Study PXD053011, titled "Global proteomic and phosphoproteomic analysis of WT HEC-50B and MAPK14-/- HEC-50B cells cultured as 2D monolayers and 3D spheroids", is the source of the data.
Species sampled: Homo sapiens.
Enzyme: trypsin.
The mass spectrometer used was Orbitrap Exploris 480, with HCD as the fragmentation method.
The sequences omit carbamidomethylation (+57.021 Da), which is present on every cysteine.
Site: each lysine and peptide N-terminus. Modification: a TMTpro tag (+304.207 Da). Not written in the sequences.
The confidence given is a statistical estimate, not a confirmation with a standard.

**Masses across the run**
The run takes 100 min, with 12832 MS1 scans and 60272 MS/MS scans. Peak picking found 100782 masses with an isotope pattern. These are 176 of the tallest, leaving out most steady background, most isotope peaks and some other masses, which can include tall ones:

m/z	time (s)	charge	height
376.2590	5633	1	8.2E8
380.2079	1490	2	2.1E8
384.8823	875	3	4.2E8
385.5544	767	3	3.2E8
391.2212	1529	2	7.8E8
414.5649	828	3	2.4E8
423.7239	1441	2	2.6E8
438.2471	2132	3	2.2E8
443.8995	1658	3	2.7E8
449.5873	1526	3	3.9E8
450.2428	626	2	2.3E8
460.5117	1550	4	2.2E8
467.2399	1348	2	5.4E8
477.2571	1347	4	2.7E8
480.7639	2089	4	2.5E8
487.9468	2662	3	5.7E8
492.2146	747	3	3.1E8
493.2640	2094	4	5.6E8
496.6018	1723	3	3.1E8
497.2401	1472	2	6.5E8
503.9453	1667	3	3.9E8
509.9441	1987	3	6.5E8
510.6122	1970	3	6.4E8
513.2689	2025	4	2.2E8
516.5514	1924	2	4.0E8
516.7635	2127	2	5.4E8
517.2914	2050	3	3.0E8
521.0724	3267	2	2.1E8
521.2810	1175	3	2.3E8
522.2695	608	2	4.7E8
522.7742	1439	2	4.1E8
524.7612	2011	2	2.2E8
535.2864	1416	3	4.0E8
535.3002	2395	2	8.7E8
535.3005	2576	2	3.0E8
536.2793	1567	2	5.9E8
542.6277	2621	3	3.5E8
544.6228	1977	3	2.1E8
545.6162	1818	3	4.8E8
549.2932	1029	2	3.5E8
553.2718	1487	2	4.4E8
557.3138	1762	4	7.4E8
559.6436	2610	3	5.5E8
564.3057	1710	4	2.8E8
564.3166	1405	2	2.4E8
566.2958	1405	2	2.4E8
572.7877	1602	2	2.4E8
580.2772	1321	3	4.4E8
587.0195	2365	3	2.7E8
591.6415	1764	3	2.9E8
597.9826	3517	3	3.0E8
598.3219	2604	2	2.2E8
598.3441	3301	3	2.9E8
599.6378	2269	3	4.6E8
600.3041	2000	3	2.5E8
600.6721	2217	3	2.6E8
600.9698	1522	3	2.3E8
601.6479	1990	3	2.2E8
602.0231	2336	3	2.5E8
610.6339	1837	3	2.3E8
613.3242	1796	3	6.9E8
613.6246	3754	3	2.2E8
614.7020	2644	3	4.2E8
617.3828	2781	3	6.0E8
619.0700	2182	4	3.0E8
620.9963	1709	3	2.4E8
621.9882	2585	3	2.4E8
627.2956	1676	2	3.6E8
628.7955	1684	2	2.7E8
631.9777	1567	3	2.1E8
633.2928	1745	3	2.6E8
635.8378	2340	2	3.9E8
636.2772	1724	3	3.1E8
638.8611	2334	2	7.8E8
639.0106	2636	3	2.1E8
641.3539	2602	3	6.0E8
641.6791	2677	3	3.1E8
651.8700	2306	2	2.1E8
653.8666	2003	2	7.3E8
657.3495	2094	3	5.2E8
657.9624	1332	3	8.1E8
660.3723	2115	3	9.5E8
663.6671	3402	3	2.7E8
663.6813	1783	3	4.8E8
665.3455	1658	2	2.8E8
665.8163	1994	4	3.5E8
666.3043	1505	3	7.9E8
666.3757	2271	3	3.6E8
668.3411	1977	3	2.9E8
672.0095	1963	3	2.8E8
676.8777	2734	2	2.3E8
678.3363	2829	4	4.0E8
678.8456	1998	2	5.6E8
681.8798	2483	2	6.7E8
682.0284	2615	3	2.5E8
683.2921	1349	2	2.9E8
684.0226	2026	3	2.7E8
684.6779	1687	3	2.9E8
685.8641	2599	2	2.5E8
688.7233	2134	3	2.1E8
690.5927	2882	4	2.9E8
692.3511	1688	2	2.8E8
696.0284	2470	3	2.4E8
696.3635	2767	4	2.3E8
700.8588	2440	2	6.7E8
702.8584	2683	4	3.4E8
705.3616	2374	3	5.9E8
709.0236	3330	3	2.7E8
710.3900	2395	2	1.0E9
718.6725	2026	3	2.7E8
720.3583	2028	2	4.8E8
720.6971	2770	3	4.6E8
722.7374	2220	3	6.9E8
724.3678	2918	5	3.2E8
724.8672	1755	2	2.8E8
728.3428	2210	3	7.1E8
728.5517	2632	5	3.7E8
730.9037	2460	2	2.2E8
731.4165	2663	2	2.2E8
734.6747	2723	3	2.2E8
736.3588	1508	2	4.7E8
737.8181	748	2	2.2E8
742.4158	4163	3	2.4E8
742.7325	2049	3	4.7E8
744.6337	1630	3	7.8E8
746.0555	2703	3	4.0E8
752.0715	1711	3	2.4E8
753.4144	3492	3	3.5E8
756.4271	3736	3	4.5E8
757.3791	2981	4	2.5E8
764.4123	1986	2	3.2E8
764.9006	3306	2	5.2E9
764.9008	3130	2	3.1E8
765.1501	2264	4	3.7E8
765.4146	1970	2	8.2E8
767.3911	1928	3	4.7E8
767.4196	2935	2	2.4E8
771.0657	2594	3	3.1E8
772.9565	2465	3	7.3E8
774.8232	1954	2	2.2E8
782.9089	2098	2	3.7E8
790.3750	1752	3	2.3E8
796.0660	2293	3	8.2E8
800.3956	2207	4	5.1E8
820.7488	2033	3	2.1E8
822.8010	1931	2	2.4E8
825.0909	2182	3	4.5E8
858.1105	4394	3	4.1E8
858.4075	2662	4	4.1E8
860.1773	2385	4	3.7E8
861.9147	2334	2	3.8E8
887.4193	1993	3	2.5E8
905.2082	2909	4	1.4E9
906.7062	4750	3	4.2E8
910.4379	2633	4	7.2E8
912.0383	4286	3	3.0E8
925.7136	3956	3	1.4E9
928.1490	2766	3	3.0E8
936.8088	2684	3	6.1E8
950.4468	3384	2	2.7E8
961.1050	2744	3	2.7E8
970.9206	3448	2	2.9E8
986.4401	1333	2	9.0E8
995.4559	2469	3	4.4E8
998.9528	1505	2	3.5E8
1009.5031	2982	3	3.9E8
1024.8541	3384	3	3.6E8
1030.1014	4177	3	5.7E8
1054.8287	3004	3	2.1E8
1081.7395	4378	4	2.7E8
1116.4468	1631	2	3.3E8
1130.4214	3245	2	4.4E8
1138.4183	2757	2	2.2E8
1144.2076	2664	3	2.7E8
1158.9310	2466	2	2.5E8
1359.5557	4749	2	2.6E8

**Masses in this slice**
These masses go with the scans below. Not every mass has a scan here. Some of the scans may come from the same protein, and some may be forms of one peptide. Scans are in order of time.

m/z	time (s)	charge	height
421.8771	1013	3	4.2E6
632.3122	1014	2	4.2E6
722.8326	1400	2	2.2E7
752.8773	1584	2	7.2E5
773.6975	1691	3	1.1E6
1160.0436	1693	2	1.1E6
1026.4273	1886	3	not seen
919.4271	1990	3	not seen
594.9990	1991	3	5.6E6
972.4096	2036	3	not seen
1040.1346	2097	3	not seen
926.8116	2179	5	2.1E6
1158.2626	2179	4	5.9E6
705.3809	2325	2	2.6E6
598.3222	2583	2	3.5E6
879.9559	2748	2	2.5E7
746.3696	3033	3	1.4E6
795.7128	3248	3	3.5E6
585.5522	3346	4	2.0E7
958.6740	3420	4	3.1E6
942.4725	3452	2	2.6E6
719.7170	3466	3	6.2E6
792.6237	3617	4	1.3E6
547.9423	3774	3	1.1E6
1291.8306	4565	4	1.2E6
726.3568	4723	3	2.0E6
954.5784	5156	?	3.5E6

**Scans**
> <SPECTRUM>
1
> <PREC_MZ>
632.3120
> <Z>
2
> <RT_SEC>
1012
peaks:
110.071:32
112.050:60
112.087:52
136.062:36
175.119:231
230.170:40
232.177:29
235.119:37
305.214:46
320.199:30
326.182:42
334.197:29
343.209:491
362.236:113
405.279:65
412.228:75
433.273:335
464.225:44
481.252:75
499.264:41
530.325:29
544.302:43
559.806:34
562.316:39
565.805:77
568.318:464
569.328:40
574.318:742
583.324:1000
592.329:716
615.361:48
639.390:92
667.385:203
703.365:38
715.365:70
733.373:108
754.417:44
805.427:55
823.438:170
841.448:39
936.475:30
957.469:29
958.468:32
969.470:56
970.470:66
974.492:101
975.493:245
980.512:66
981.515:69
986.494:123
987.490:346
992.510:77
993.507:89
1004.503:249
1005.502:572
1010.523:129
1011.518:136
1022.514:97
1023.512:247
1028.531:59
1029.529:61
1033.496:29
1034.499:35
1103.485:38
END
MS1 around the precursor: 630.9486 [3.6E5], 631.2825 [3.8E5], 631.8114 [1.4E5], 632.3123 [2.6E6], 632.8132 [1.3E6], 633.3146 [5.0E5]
Annotated peaks: 583.324 prec-H3PO4++, 343.209 y3+, 433.273 b2+, 175.119 y1+, 667.385 b4+, 823.438 b6-H3PO4+, 362.236 b1+, 733.373 y7-H3PO4+, 639.390 a4+, 412.228 y4-H3PO4+, 405.279 a2+, 112.087 immonium R-NH3, 305.214 tag ion, 754.417 b5+, 326.182 y3-NH3+, 499.264 y5-H3PO4+, 110.071 immonium H, 334.197 b4++, 530.325 b3+
Putative IDs:
#1 GAPHSS[Phospho]PAR [0.99]

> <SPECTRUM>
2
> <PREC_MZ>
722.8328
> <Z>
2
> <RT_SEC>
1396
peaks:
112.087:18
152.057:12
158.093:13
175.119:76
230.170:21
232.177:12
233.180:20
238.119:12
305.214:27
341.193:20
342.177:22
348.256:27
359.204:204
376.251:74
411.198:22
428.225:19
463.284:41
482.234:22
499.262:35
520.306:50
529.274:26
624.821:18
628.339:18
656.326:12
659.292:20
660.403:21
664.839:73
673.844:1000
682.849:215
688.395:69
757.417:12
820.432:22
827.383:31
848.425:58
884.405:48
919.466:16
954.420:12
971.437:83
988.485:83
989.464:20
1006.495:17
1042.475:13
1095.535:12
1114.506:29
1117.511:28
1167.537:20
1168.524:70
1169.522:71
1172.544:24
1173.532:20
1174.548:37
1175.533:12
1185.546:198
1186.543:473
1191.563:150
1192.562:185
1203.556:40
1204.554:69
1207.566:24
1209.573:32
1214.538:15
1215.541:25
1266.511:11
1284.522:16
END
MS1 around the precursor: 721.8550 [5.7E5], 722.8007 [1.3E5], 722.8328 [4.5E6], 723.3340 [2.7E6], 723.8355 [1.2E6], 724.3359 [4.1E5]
Annotated peaks: 673.844 prec-H3PO4++, 359.204 y3+, 971.437 y10-H3PO4+, 988.485 b8-H3PO4+, 175.119 y1+, 376.251 b1+, 688.395 b5+, 848.425 b6+, 520.306 b3+, 884.405 y9-H3PO4+, 463.284 b2+, 499.262 y5-H3PO4+, 827.383 y8-H3PO4+, 305.214 tag ion, 348.256 a1+, 342.177 y3-NH3+, 820.432 a6+, 660.403 a5+, 341.193 y3-H2O+, 659.292 y6-H3PO4+, 428.225 y4-H3PO4+, 112.087 immonium R-NH3, 919.466 b7+, 158.093 y1-NH3+
Putative IDs:
#1 ASGPACAS[Phospho]PSR [0.98]

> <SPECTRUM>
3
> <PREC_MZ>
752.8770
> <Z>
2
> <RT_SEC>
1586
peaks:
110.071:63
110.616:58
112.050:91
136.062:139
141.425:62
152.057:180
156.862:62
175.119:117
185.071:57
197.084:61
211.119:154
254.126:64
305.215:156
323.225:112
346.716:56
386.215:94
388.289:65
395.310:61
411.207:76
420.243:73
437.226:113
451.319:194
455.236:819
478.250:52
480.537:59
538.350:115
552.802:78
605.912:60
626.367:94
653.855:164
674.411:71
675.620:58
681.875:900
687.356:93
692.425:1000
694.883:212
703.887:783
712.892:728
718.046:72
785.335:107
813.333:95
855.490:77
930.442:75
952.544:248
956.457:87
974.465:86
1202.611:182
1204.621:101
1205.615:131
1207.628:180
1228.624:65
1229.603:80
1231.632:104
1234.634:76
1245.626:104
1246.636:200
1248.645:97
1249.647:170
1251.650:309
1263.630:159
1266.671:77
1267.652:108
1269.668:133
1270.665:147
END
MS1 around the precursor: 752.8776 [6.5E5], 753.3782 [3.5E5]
Annotated peaks: no assignments
Putative IDs: not identified

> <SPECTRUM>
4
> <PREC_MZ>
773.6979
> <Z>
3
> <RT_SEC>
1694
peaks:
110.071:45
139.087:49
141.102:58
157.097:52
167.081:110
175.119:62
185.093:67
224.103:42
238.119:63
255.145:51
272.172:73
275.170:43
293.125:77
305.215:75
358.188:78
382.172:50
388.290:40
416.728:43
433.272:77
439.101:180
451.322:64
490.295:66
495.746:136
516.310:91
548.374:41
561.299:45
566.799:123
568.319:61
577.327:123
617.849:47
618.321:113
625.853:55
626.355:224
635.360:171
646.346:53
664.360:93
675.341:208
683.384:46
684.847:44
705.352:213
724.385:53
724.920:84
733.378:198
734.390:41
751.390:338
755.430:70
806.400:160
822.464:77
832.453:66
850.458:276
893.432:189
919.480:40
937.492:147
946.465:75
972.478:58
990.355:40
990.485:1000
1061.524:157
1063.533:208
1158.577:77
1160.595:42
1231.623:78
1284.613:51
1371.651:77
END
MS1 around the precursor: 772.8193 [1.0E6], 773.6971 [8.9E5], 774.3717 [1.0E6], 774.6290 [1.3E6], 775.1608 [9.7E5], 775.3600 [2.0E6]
Annotated peaks: 990.485 y10+, 751.390 b5+, 850.458 b6+, 705.352 y7+, 1063.533 b9-H3PO4+, 733.378 b5-H2O+, 893.432 y9+, 806.400 y8+, 1061.524 y11+, 937.492 b7+, 495.746 y10++, 577.327 b3+, 618.321 y6+, 167.081 int PS-H2O, 664.360 b4+, 1231.623 b11-H3PO4+, 433.272 b1+, 1371.651 y15-H3PO4+, 1158.577 y12+, 822.464 a6+, 305.215 tag ion, 272.172 y2+, 185.093 int PS, 832.453 b6-H2O+, 490.295 b2+, 175.119 y1+, 972.478 y10-H2O+, 646.346 b4-H2O+, 157.097 int PS-CO, 1284.613 y14-H3PO4+, 255.145 y2-NH3+, 561.299 y5+, 1160.595 b10-H3PO4+, 919.480 b7-H2O+
Putative IDs:
#1 QGSSSVSGS[Phospho]PAPSTSGTSTPR [0.98]

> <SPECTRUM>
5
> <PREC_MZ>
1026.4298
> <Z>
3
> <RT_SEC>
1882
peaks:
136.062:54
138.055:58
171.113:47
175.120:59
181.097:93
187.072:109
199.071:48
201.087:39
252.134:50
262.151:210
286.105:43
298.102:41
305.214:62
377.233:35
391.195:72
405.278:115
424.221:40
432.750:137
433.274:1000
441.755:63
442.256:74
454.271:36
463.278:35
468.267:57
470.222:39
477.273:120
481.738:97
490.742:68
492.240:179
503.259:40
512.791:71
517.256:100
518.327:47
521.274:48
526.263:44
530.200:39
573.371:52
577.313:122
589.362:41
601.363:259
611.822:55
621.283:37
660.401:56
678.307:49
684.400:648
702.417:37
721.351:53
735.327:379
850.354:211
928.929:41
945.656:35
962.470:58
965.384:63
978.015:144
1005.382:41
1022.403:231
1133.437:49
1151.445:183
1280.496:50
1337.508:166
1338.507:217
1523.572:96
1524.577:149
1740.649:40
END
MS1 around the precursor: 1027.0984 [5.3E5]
Annotated peaks: 433.274 b1+, 684.400 b4-H3PO4+, 735.327 y7+, 601.363 b3+, 1022.403 y10+, 1338.507 y13+ iso1, 850.354 y8+, 262.151 y2+, 1151.445 y11+, 492.240 y4+, 1337.508 y13+, 1524.577 y15+ iso1, 405.278 a1+, 187.072 int EG, 1523.572 y15+, 391.195 y3+, 965.384 y9+, 305.214 tag ion, 175.120 y1+, 962.470 b6-H2O+, 573.371 a3+, 1280.496 y12+, 1133.437 y11-H2O+, 678.307 y6+, 1005.382 y10-NH3+, 201.087 int AE, 470.222 int PTAAE, 621.283 y5+
Putative IDs:
#1 QPAT[Phospho]PTAAESSEGEGEEGDDGGETESR [0.95]

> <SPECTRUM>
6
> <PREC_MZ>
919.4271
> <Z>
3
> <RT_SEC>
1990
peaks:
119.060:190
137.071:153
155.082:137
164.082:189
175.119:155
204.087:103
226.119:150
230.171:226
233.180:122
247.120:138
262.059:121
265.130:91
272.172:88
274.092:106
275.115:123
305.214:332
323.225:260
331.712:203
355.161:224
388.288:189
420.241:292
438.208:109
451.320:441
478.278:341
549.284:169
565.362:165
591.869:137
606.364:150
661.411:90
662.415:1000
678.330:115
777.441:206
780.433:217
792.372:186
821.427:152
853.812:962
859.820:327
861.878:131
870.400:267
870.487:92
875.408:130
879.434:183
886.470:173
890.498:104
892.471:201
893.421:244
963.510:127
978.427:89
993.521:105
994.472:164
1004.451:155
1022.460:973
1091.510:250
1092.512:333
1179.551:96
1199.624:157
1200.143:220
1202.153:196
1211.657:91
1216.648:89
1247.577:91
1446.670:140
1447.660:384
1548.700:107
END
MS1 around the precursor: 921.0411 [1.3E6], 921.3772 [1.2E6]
Annotated peaks: 662.415 y3+, 1022.460 b6+, 451.320 y1+, 305.214 tag ion, 420.241 b1+, 893.421 b5+, 355.161 int EPGA, 777.441 y4+, 331.712 y3++, 892.471 y5+, 792.372 b4+, 549.284 b2+, 565.362 y2+, 994.472 a6+, 1004.451 b6-H2O+, 226.119 int PGA, 875.408 b5-H2O+, 963.510 y6+, 678.330 b3+, 1247.577 b9+
Putative IDs:
#1 N[Deamidated]EENTEPGAESSENADDPNK [0.99]

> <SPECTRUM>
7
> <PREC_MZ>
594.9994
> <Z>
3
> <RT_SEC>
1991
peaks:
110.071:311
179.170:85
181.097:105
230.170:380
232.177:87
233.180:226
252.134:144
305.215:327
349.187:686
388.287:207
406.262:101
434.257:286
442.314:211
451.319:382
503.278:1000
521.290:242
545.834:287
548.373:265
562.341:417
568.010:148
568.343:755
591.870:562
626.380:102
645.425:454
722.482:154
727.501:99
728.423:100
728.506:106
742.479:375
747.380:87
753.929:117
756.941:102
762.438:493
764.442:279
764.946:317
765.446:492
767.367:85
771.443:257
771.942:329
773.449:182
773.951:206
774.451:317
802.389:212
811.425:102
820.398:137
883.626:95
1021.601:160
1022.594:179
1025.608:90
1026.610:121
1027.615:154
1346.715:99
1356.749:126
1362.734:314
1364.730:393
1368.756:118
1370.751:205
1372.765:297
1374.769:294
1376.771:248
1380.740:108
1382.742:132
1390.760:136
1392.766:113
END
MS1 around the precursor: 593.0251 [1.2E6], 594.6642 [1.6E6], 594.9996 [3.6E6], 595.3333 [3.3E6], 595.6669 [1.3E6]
Annotated peaks: 503.278 b2-H3PO4+, 591.870 y5++, 562.341 prec-H3PO4+++, 451.319 y1+, 305.215 tag ion, 434.257 b1+, 802.389 b5-H3PO4+, 442.314 y2++, 626.380 y6-H3PO4++, 406.262 a1+, 883.626 y2+
Putative IDs:
#1 ES[Phospho]PSDKK [0.95]

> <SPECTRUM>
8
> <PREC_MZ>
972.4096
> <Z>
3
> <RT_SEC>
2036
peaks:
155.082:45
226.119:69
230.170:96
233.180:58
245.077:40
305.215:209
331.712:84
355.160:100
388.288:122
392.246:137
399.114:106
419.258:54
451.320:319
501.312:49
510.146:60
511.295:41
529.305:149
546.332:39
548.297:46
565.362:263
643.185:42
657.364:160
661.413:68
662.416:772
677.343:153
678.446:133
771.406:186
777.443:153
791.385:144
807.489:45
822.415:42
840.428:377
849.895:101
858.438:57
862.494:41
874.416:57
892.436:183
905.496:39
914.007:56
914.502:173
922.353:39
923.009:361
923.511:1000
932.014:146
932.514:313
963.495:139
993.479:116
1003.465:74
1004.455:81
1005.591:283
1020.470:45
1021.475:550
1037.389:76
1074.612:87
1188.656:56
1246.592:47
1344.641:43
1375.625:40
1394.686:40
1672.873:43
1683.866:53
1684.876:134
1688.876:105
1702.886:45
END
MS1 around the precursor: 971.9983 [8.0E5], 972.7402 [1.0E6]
Compared with scan 6, this peptide measures about 158.95 Da heavier. Recurring here: that scan's y1+, y2+, y3+, y3++ and y4+.
Annotated peaks: 662.416 y3+, 1021.475 b6+, 451.320 y1+, 565.362 y2+, 305.215 tag ion, 892.436 b5+, 777.443 y4+, 677.343 b3+, 791.385 b4+, 993.479 a6+, 355.160 int EPGA, 331.712 y3++, 1004.455 b6-NH3+, 1003.465 b6-H2O+, 226.119 int PGA, 874.416 b5-H2O+, 419.258 b1+, 1246.592 b9+, 548.297 b2+, 1375.625 b10+
Putative IDs:
#1 NEENTEPGAES[Phospho]S[Phospho]ENADDPNK [0.99]

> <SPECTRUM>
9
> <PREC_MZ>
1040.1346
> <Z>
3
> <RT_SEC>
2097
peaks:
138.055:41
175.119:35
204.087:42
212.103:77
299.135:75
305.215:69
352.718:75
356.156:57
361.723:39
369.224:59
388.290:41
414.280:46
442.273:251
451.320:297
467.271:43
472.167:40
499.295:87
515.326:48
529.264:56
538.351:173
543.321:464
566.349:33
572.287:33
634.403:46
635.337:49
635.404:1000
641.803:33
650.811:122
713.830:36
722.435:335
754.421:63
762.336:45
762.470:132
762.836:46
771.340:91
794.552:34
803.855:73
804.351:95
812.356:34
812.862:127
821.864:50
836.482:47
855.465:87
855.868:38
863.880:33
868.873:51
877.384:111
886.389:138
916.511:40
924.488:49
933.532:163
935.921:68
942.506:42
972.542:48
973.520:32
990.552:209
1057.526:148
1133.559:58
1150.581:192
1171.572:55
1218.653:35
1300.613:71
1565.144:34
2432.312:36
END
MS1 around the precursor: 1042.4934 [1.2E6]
Annotated peaks: 635.404 y3+, 543.321 b2+, 722.435 y4+, 451.320 y1+, 442.273 b1+, 990.552 y7+, 1150.581 y8+, 538.351 y2+, 933.532 y6+, 1057.526 b7+, 886.389 b14-H3PO4++, 650.811 b9++, 771.340 b12-H3PO4++, 855.465 b5+, 212.103 int PN, 299.135 int PNS, 352.718 y4-H2O++, 1300.613 b9+, 305.215 tag ion, 935.921 b15-H3PO4++, 754.421 b4+, 1133.559 y8-NH3+, 356.156 int GPNS, 529.264 b7++, 1171.572 b8+, 821.864 b13-H3PO4++, 924.488 b6-H2O+, 515.326 a2+, 972.542 y7-H2O+, 836.482 y5+, 414.280 a1+, 467.271 y6++, 942.506 b6+, 916.511 y6-NH3+, 361.723 y4++, 713.830 b11-H3PO4++, 641.803 b9-H2O++, 973.520 y7-NH3+
Putative IDs:
#1 HTPNTSDNEGS[Phospho]DTEVCGPNSPSK [0.98]

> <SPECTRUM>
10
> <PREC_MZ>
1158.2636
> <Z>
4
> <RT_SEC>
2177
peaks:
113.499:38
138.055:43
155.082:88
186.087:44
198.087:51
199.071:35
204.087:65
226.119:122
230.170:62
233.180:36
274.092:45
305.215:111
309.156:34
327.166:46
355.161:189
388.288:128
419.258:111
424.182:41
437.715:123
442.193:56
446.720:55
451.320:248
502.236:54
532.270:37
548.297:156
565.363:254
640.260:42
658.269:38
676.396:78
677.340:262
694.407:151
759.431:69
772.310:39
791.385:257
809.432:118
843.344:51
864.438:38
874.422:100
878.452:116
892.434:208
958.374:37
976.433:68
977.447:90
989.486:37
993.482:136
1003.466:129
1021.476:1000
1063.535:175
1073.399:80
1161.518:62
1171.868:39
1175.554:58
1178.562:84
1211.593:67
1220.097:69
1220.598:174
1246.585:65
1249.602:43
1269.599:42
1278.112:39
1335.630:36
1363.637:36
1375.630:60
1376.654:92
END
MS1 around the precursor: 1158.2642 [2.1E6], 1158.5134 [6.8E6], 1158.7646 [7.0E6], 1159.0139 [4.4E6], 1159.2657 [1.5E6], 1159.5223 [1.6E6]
Compared with scan 8, the neutral mass is about 1714.82 Da heavier. Shared peaks include scan 8's b3+, b4+, b5+, b6+, b9+, b10+, y1+ and y2+.
Annotated peaks: 1021.476 b6+, 677.340 b3+, 791.385 b4+, 565.363 y2+, 451.320 y1+, 892.434 b5+, 355.161 int EPGA, 1063.535 y7-H3PO4+, 1220.598 y17-H3PO4++ iso1, 548.297 b2+, 694.407 y3+, 993.482 a6+, 1003.466 b6-H2O+, 226.119 int PGA, 809.432 y4+, 878.452 y5-H3PO4+, 305.215 tag ion, 419.258 b1+, 874.422 b5-H2O+, 155.082 int PG, 1178.562 y8-H3PO4+, 676.396 y3-H2O+, 1220.097 y17-H3PO4++, 759.431 int DPNK, 976.433 y5+, 1246.585 b9+, 1161.518 y7+, 1375.630 b10+, 1175.554 b8+, 442.193 int NTEP, 186.087 int NA, 1249.602 y9-H3PO4+, 864.438 a5+, 532.270 y7-H3PO4++, 1363.637 y10-H3PO4+
Putative IDs:
#1 NEENTEPGAESSENADDPNKDTSENADGQS[Phospho]DENK [0.99]

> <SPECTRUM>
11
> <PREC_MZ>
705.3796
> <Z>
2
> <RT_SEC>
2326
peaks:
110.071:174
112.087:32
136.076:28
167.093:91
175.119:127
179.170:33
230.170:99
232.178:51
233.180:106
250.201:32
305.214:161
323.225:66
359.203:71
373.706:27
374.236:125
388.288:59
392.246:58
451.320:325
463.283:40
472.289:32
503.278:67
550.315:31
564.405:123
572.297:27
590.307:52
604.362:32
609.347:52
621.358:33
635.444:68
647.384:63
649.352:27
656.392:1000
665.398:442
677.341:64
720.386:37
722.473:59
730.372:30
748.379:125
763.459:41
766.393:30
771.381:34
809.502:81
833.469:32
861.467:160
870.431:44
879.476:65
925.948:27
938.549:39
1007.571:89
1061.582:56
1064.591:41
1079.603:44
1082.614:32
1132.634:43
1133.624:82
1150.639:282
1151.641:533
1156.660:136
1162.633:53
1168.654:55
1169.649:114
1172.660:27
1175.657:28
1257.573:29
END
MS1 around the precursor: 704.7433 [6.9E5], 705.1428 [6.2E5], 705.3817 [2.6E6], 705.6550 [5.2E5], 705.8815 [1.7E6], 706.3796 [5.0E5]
Annotated peaks: 656.392 prec-H3PO4++, 451.320 y1+, 305.214 tag ion, 861.467 b6-H3PO4+, 748.379 b5-H3PO4+, 564.405 y2+, 809.502 y5+, 635.444 y3+, 503.278 b2-H3PO4+, 677.341 b4-H3PO4+, 722.473 y4+, 590.307 b3-H3PO4+, 938.549 y6+
Putative IDs:
#1 S[Phospho]ESSALK [0.98]

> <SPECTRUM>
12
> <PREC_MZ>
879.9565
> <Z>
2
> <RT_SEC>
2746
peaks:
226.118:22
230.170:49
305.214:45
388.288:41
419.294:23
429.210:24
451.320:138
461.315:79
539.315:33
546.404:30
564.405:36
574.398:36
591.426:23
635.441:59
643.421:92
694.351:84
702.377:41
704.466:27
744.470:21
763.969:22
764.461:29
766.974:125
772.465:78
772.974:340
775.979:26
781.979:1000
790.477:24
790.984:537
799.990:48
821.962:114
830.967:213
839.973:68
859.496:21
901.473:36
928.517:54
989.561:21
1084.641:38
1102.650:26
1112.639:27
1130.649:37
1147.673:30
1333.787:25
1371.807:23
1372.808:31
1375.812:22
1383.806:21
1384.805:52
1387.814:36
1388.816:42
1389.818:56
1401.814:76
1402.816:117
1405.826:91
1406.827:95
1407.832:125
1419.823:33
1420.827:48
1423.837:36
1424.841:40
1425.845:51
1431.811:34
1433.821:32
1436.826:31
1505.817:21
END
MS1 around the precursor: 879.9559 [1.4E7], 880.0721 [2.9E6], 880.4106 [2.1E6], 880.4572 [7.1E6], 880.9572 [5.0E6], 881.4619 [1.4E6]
Relative to scan 11, this peptide measures about 349.15 Da heavier. Recurring here: scan 11's y1+, y2+ and y3+.
Annotated peaks: 830.967 prec-H3PO4++, 451.320 y1+, 643.421 b3-H2O+, 461.315 b1+, 772.465 b4-H2O+, 635.441 y3+, 305.214 tag ion, 574.398 b2+, 564.405 y2+, 546.404 a2+, 704.466 y4-H3PO4+, 790.477 b4+, 859.496 b5-H3PO4+
Putative IDs:
#1 RLSES[Phospho]S[Phospho]ALK [0.80]
#2 RLS[Phospho]ESS[Phospho]ALK [0.20]

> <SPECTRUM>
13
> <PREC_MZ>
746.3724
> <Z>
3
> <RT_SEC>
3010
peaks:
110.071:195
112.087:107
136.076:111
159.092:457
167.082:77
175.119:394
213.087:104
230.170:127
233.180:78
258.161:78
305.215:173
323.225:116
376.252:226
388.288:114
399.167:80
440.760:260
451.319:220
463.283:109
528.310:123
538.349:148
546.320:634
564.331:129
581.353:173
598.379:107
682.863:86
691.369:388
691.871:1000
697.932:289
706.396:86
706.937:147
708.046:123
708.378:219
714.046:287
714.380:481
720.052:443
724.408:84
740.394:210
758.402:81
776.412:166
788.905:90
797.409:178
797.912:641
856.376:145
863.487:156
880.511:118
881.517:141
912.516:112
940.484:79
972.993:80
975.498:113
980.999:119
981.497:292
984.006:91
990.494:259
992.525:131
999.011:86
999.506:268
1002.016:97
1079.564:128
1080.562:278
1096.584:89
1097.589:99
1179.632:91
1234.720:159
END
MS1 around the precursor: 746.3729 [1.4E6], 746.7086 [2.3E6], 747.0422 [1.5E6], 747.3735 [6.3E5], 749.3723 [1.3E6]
Annotated peaks: 546.320 b3-H3PO4+, 159.092 immonium W, 175.119 y1+, 691.369 y12++, 440.760 y8++, 376.252 b1+, 797.409 y14++, 305.215 tag ion, 581.353 y5-NH3+, 863.487 y8-NH3+, 856.376 b5+, 992.525 y9-NH3+, 1079.564 y10-NH3+, 880.511 y8+, 463.283 b2+, 112.087 immonium R-NH3, 598.379 y5+, 1097.589 y10+ iso1, 788.905 y14-NH3++, 1096.584 y10+, 682.863 y12-NH3++, 758.402 b5-H3PO4+, 399.167 int PDW
Putative IDs:
#1 AST[Phospho]PDWVSEGPQPGLRR [0.98]

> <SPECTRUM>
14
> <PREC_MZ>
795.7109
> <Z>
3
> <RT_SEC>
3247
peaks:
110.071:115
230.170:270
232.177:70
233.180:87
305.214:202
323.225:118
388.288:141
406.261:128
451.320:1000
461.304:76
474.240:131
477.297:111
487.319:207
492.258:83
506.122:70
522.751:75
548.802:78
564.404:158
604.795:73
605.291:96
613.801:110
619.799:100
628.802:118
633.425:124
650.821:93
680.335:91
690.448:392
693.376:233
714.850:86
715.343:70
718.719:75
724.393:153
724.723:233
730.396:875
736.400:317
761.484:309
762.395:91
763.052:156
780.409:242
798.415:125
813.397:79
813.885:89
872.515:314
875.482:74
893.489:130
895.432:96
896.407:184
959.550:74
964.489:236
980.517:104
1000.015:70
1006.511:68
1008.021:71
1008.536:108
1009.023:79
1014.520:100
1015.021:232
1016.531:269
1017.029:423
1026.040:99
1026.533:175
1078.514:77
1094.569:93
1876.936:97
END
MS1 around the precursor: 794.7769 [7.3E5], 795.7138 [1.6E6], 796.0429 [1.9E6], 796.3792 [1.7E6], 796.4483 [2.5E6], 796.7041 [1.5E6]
Annotated peaks: 780.409 y6-H2O+, 964.489 y8-H3PO4+, 305.214 tag ion, 896.407 b5+, 763.052 prec-H3PO4+++, 798.415 y6+, 680.335 b3+, 1078.514 b7-H2O+
Putative IDs:
#1 CTNSEVTVQPS[Phospho]PYLSYR [0.85]

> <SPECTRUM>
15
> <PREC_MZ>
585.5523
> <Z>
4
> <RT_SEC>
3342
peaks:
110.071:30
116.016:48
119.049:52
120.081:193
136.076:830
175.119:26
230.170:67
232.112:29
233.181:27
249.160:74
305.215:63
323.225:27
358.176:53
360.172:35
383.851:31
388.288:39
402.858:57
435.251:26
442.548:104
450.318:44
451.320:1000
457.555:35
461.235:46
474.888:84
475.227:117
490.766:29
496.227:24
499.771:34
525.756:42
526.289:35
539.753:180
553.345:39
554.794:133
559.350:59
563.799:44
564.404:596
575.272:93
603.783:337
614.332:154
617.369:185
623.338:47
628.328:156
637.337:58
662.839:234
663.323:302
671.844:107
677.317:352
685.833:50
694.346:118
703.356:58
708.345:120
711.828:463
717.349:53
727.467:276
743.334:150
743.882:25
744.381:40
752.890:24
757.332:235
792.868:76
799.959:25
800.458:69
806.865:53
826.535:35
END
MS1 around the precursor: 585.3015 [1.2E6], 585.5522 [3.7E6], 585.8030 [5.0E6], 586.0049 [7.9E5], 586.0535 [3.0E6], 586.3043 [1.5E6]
Annotated peaks: 451.320 y1+, 136.076 immonium Y, 564.404 y2+, 677.317 b9++, 603.783 b8++, 727.467 y3+, 757.332 b10++, 120.081 immonium F, 617.369 b3-H3PO4+, 539.753 b6++, 628.328 b9-H3PO4++, 554.794 b8-H3PO4++, 708.345 b10-H3PO4++, 475.227 b5++, 575.272 b7++, 305.215 tag ion, 402.858 b8+++, 358.176 b3++, 806.865 b11++, 826.535 y4+, 526.289 b7-H3PO4++, 360.172 b6+++, 383.851 b7+++, 110.071 immonium H, 490.766 b6-H3PO4++
Putative IDs:
#1 SRS[Phospho]PHEAGFCVYLK [0.75]
#2 S[Phospho]RSPHEAGFCVYLK [0.25]

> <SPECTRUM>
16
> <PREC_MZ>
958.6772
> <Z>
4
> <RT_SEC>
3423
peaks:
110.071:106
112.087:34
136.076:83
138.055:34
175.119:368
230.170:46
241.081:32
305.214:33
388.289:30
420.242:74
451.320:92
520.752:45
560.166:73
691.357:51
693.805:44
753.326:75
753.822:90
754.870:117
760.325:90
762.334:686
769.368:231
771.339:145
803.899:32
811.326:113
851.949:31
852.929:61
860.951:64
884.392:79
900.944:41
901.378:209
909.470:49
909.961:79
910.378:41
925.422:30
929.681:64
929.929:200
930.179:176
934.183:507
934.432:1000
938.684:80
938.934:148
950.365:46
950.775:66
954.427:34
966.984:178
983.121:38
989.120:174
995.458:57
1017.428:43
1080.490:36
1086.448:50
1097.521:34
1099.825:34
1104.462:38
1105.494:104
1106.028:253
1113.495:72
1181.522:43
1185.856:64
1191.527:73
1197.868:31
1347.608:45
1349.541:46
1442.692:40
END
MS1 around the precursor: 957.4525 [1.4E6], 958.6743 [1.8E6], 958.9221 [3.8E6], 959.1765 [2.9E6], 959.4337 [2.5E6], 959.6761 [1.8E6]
Annotated peaks: 934.432 prec-H3PO4++++ iso1, 762.334 y13-H3PO4++, 934.183 prec-H3PO4++++, 175.119 y1+, 1106.028 b17++, 769.368 b4+, 901.378 y15-H3PO4++, 966.984 b15++, 754.870 b11++, 811.326 y13++, 110.071 immonium H, 760.325 y6+, 136.076 immonium Y, 884.392 b5+, 420.242 b1+, 1113.495 y19-H3PO4++, 852.929 b13++, 1086.448 y9-H2O+, 909.470 b14++, 950.365 y15++, 1347.608 y24-H3PO4++, 520.752 b6++, 693.805 y12-H3PO4++, 1017.428 y8+, 1181.522 b28+++, 1104.462 y9+, 1080.490 b7-NH3+, 1097.521 b7+, 954.427 prec-NH3++++, 112.087 immonium R-NH3, 305.214 tag ion
Putative IDs:
#1 DSFDDRGPSLNPVLDYDHGS[Phospho]RSQESGYYDR [0.65]
#2 DSFDDRGPSLNPVLDYDHGSRS[Phospho]QESGYYDR [0.30]

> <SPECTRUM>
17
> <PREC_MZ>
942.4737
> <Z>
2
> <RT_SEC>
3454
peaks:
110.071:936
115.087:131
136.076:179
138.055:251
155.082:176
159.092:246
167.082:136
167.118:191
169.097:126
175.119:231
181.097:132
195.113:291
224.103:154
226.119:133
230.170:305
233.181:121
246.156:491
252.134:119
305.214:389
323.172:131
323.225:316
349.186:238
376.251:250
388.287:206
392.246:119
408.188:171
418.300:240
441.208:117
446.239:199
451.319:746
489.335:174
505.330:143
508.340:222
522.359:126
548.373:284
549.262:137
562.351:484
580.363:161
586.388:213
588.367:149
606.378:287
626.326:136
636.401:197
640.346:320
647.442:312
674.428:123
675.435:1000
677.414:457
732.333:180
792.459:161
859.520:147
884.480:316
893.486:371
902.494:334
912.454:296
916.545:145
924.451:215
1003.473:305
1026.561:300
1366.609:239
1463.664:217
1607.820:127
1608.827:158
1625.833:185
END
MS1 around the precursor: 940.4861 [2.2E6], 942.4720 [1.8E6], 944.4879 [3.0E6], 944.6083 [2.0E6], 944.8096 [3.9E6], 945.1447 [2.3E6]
Annotated peaks: 246.156 y2+, 305.214 tag ion, 893.486 prec-H3PO4++, 1026.561 y10+, 548.373 a3+, 376.251 b1+, 175.119 y1+, 489.335 b2+, 626.326 y6+, 441.208 y4-NH3+
Putative IDs:
#1 ALSS[Phospho]DSILSPAPDAR [0.50]
#2 ALS[Phospho]SDSILSPAPDAR [0.35]

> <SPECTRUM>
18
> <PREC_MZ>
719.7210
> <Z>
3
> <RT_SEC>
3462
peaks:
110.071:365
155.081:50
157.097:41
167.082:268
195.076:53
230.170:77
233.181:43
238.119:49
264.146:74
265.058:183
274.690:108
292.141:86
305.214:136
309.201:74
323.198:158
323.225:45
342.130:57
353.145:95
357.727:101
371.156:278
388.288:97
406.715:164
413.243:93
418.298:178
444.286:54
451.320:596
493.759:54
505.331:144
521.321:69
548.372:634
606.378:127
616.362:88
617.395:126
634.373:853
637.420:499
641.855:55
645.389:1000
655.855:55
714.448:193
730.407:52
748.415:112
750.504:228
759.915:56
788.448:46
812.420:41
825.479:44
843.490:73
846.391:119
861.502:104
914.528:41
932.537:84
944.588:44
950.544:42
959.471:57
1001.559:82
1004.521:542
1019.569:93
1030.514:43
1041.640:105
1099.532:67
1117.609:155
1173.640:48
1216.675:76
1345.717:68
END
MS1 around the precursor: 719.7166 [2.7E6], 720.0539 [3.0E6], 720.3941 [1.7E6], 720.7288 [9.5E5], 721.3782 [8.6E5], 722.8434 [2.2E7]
Annotated peaks: 634.373 b3+, 548.372 y2+, 451.320 y1+, 1004.521 b7+, 371.156 int SEPG, 714.448 y4-H3PO4+, 265.058 int PS[Phospho], 418.298 b1+, 406.715 y4++, 1117.609 b8+, 505.331 b2+, 305.214 tag ion, 606.378 a3+, 617.395 y3-H3PO4+, 274.690 y2++, 357.727 y4-H3PO4++, 616.362 b3-H2O+, 1216.675 b9+, 309.201 y3-H3PO4++, 843.490 y5-H3PO4+, 1345.717 b10+, 155.081 int PG, 788.448 b5+, 812.420 y4+
Putative IDs:
#1 LSEPGTDLVEPS[Phospho]PK [0.90]

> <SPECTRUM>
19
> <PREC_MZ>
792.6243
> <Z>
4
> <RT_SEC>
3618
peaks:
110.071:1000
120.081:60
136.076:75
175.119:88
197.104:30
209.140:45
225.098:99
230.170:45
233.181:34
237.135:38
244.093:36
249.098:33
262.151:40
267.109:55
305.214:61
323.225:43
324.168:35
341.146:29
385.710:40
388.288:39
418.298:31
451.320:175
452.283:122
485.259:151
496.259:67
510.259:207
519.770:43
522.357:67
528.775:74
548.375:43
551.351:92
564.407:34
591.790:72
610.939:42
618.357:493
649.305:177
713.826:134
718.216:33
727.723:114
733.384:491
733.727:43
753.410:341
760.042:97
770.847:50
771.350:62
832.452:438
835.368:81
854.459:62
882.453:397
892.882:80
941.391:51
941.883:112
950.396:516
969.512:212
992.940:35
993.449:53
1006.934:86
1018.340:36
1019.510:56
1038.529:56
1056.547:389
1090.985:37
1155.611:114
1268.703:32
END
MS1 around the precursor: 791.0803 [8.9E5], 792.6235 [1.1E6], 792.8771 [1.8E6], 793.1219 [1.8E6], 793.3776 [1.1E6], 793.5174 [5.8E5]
Annotated peaks: 110.071 immonium H, 950.396 b13++, 618.357 y6+, 733.384 y7+, 832.452 y8+, 882.453 b5+, 1056.547 y10+, 753.410 b4+, 969.512 y9+, 510.259 b6++, 649.305 b8++, 485.259 y9++, 713.826 b9++, 452.283 b1+, 1155.611 y11+, 941.883 b13-NH3++, 225.098 int SH, 551.351 b2+, 175.119 y1+, 1006.934 b14++, 835.368 b11++, 892.882 b12++, 136.076 immonium Y, 528.775 y10++, 591.790 b7++, 771.350 b10++ iso1, 854.459 a5+, 305.214 tag ion, 120.081 immonium F, 1038.529 y10-H2O+, 1019.510 b6+, 267.109 int EH, 993.449 y18++, 941.391 b13-H2O++, 770.847 b10++, 209.140 int HV-CO, 519.770 y10-H2O++, 262.151 y2+, 237.135 int HV, 1090.985 b16-H2O++, 244.093 int EN, 324.168 int VSH, 249.098 int EH-H2O, 1268.703 y12+, 197.104 int SH-CO
Putative IDs:
#1 FVSDEHYDENEDDLVSHVDGSVISR [0.99]

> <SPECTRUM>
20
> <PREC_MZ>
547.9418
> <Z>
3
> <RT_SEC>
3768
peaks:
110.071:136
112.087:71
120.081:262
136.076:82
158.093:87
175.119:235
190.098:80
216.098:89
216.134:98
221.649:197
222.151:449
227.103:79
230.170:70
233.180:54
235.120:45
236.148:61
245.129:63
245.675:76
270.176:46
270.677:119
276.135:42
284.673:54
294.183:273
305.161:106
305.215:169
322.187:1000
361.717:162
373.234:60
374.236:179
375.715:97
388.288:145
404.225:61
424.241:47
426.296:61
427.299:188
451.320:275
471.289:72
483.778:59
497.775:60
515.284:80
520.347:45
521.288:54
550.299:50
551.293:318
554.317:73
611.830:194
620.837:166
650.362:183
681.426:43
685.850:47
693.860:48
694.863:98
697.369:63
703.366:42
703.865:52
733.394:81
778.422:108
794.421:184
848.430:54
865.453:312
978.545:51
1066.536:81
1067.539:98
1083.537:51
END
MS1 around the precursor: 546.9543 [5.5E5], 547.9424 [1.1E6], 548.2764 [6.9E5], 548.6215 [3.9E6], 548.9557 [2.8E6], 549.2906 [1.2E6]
Annotated peaks: 322.187 y2+, 294.183 b3-H3PO4++, 120.081 immonium F, 175.119 y1+, 611.830 b8-H3PO4++, 794.421 y6+, 305.215 tag ion, 305.161 y2-NH3+, 375.715 b4-H3PO4++, 158.093 y1-NH3+, 136.076 immonium Y, 515.284 prec-H3PO4+++, 554.317 b7-H3PO4++, 112.087 immonium R-NH3, 697.369 y5+, 497.775 b6-H3PO4++, 1083.537 y9-H3PO4+, 550.299 y4+, 424.241 b5-H3PO4++
Putative IDs:
#1 RGS[Phospho]YPFIDFR [0.99]

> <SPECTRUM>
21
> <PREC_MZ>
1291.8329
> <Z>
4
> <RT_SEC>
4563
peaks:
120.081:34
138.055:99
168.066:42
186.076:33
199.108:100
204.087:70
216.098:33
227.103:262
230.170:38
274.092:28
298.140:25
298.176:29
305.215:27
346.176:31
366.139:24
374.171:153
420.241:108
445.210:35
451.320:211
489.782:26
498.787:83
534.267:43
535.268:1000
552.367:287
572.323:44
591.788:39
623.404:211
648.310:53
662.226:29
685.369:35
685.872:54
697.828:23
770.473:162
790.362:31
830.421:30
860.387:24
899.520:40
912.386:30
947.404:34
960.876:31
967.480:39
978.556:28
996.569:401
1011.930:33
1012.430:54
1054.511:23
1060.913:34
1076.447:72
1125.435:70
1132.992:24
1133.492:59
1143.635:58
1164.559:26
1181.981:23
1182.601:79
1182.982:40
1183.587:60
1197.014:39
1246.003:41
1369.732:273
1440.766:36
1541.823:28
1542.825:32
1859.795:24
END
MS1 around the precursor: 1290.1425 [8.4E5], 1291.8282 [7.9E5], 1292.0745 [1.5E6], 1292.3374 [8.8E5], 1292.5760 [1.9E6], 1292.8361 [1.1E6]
Annotated peaks: 535.268 b2+, 996.569 y6+, 552.367 y2+, 1369.732 y9+, 227.103 int PE, 451.320 y1+, 623.404 y3+, 770.473 y4+, 374.171 int PEF, 420.241 b1+, 199.108 int PT, 498.787 y6++, 1076.447 b17-H3PO4++, 1125.435 b17++, 1133.492 b18-H3PO4++ iso1, 1143.635 y7+, 685.872 y9++ iso1, 1012.430 b16-H3PO4++ iso1, 648.310 int PPTHSQ, 572.323 y7++, 1246.003 b19++, 899.520 y5+, 591.788 b8++, 967.480 b6+, 1197.014 b19-H3PO4++, 1440.766 y10+, 445.210 int APEF, 685.369 y9++, 1060.913 b16++, 120.081 immonium F, 947.404 b15-H3PO4++, 216.098 int SQ, 1011.930 b16-H3PO4++, 1542.825 y11+ iso1, 960.876 b14++, 830.421 b5+, 1541.823 y11+, 978.556 y6-H2O+, 305.215 tag ion, 489.782 y6-H2O++, 1164.559 b8-H2O+, 298.140 int APE, 1132.992 b18-H3PO4++, 697.828 b10++, 1181.981 b18++, 1054.511 b7+
Putative IDs:
#1 DDPPTHSQPDS[Phospho]DDEAEEIQWSDDENTATLTAPEFPEFATK [0.99]

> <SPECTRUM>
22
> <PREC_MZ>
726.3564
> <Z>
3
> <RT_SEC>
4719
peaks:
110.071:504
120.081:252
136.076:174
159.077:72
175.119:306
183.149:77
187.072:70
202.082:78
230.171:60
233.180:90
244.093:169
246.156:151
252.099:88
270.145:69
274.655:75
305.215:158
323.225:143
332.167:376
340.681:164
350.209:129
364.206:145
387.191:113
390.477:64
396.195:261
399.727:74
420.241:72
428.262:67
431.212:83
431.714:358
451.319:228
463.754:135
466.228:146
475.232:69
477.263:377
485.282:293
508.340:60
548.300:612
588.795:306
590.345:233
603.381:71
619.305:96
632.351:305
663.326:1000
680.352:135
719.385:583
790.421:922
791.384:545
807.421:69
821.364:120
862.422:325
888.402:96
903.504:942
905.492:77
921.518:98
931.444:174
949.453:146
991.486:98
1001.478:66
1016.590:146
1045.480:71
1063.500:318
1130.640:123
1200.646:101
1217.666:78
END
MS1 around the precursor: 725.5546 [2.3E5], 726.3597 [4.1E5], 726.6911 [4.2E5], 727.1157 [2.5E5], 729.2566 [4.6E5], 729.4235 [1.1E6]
Annotated peaks: 663.326 b4+, 903.504 y9-H3PO4+, 790.421 y8-H3PO4+, 548.300 b3+, 719.385 y7-H3PO4+, 791.384 b5+, 477.263 b2+, 862.422 b6+, 1063.500 b8+, 175.119 y1+, 632.351 y6-H3PO4+, 485.282 y5-H3PO4+, 120.081 immonium F, 931.444 b7-H2O+, 244.093 int DQ, 305.215 tag ion, 246.156 y2+, 949.453 b7+, 1016.590 y10-H3PO4+, 1130.640 y11-H3PO4+, 888.402 y8+, 1217.666 y12-H3PO4+, 202.082 int SN, 159.077 int AS, 1045.480 b8-H2O+, 187.072 int DA, 428.262 y4-H3PO4+, 1001.478 y9+
Putative IDs:
#1 GDADQASNILASFGLS[Phospho]AR [0.99]

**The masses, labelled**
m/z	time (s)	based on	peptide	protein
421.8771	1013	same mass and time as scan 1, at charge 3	GAPHSS[Phospho]PAR	MISP
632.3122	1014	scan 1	GAPHSS[Phospho]PAR	MISP
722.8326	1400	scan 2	ASGPACAS[Phospho]PSR	CACNA1A
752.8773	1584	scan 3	not assigned	-
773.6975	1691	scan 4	QGSSSVSGS[Phospho]PAPSTSGTSTPR	CACNA1A
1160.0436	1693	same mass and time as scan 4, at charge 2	QGSSSVSGS[Phospho]PAPSTSGTSTPR	CACNA1A
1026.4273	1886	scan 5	QPAT[Phospho]PTAAESSEGEGEEGDDGGETESR	WRNIP1
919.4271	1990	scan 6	N[Deamidated]EENTEPGAESSENADDPNK	MATR3
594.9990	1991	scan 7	ES[Phospho]PSDKK	MATR3
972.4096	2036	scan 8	NEENTEPGAES[Phospho]S[Phospho]ENADDPNK	MATR3
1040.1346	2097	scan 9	HTPNTSDNEGS[Phospho]DTEVCGPNSPSK	PDZD8
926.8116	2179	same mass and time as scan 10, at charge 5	NEENTEPGAESSENADDPNKDTSENADGQS[Phospho]DENK	MATR3
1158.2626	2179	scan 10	NEENTEPGAESSENADDPNKDTSENADGQS[Phospho]DENK	MATR3
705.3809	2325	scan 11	S[Phospho]ESSALK	WRNIP1 (or a close relative)
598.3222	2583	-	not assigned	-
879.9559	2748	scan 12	RLSES[Phospho]S[Phospho]ALK (site uncertain)	WRNIP1
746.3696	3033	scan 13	AST[Phospho]PDWVSEGPQPGLRR	MISP
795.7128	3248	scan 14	CTNSEVTVQPS[Phospho]PYLSYR	CDC123
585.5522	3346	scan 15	SRS[Phospho]PHEAGFCVYLK (site uncertain)	RBM12
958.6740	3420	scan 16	DSFDDRGPSLNPVLDYDHGS[Phospho]RSQESGYYDR (site uncertain)	MATR3
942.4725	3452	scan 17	ALSS[Phospho]DSILSPAPDAR (site uncertain)	MISP
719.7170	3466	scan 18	LSEPGTDLVEPS[Phospho]PK	PDZD8
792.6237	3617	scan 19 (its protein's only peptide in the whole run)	FVSDEHYDENEDDLVSHVDGSVISR	NECTIN3 (rests on one peptide)
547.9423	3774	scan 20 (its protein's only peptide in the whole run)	RGS[Phospho]YPFIDFR	PDE7B (rests on one peptide)
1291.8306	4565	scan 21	DDPPTHSQPDS[Phospho]DDEAEEIQWSDDENTATLTAPEFPEFATK	CDC123
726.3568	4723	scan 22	GDADQASNILASFGLS[Phospho]AR	MATR3
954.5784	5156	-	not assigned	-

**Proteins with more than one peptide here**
- Scans 1, 13 and 17: 3 peptides of Mitotic interactor and substrate of PLK1 (MISP, Q8IVT2). These scans cover residues 209-217 and 375-406 of its 679 residues.
- Scans 2 and 4: 2 peptides of Voltage-dependent P/Q-type calcium channel subunit alpha-1A (CACNA1A, O00555). These scans cover residues 2260-2280 and 2457-2467 of its 2506 residues.
- Scans 5, 11 and 12: 3 peptides of ATPase WRNIP1 (WRNIP1, Q96S55). These scans cover residues 73-108 of its 665 residues. 1 of the peptides could also come from a close relative.
- Scans 6, 7, 8, 10, 16 and 22: 5 peptides of Matrin-3 (MATR3, P43243). These scans cover residues 103-120, 187-216, 603-609 and 737-770 of its 847 residues.
- Scans 9 and 18: 2 peptides of PDZ domain-containing protein 8 (PDZD8, Q8NEN9). These scans cover residues 956-992 of its 1154 residues.
- Scans 14 and 21: 2 peptides of Translation initiation factor eIF2 assembly protein (CDC123, O75794). These scans cover residues 50-89 and 289-305 of its 336 residues.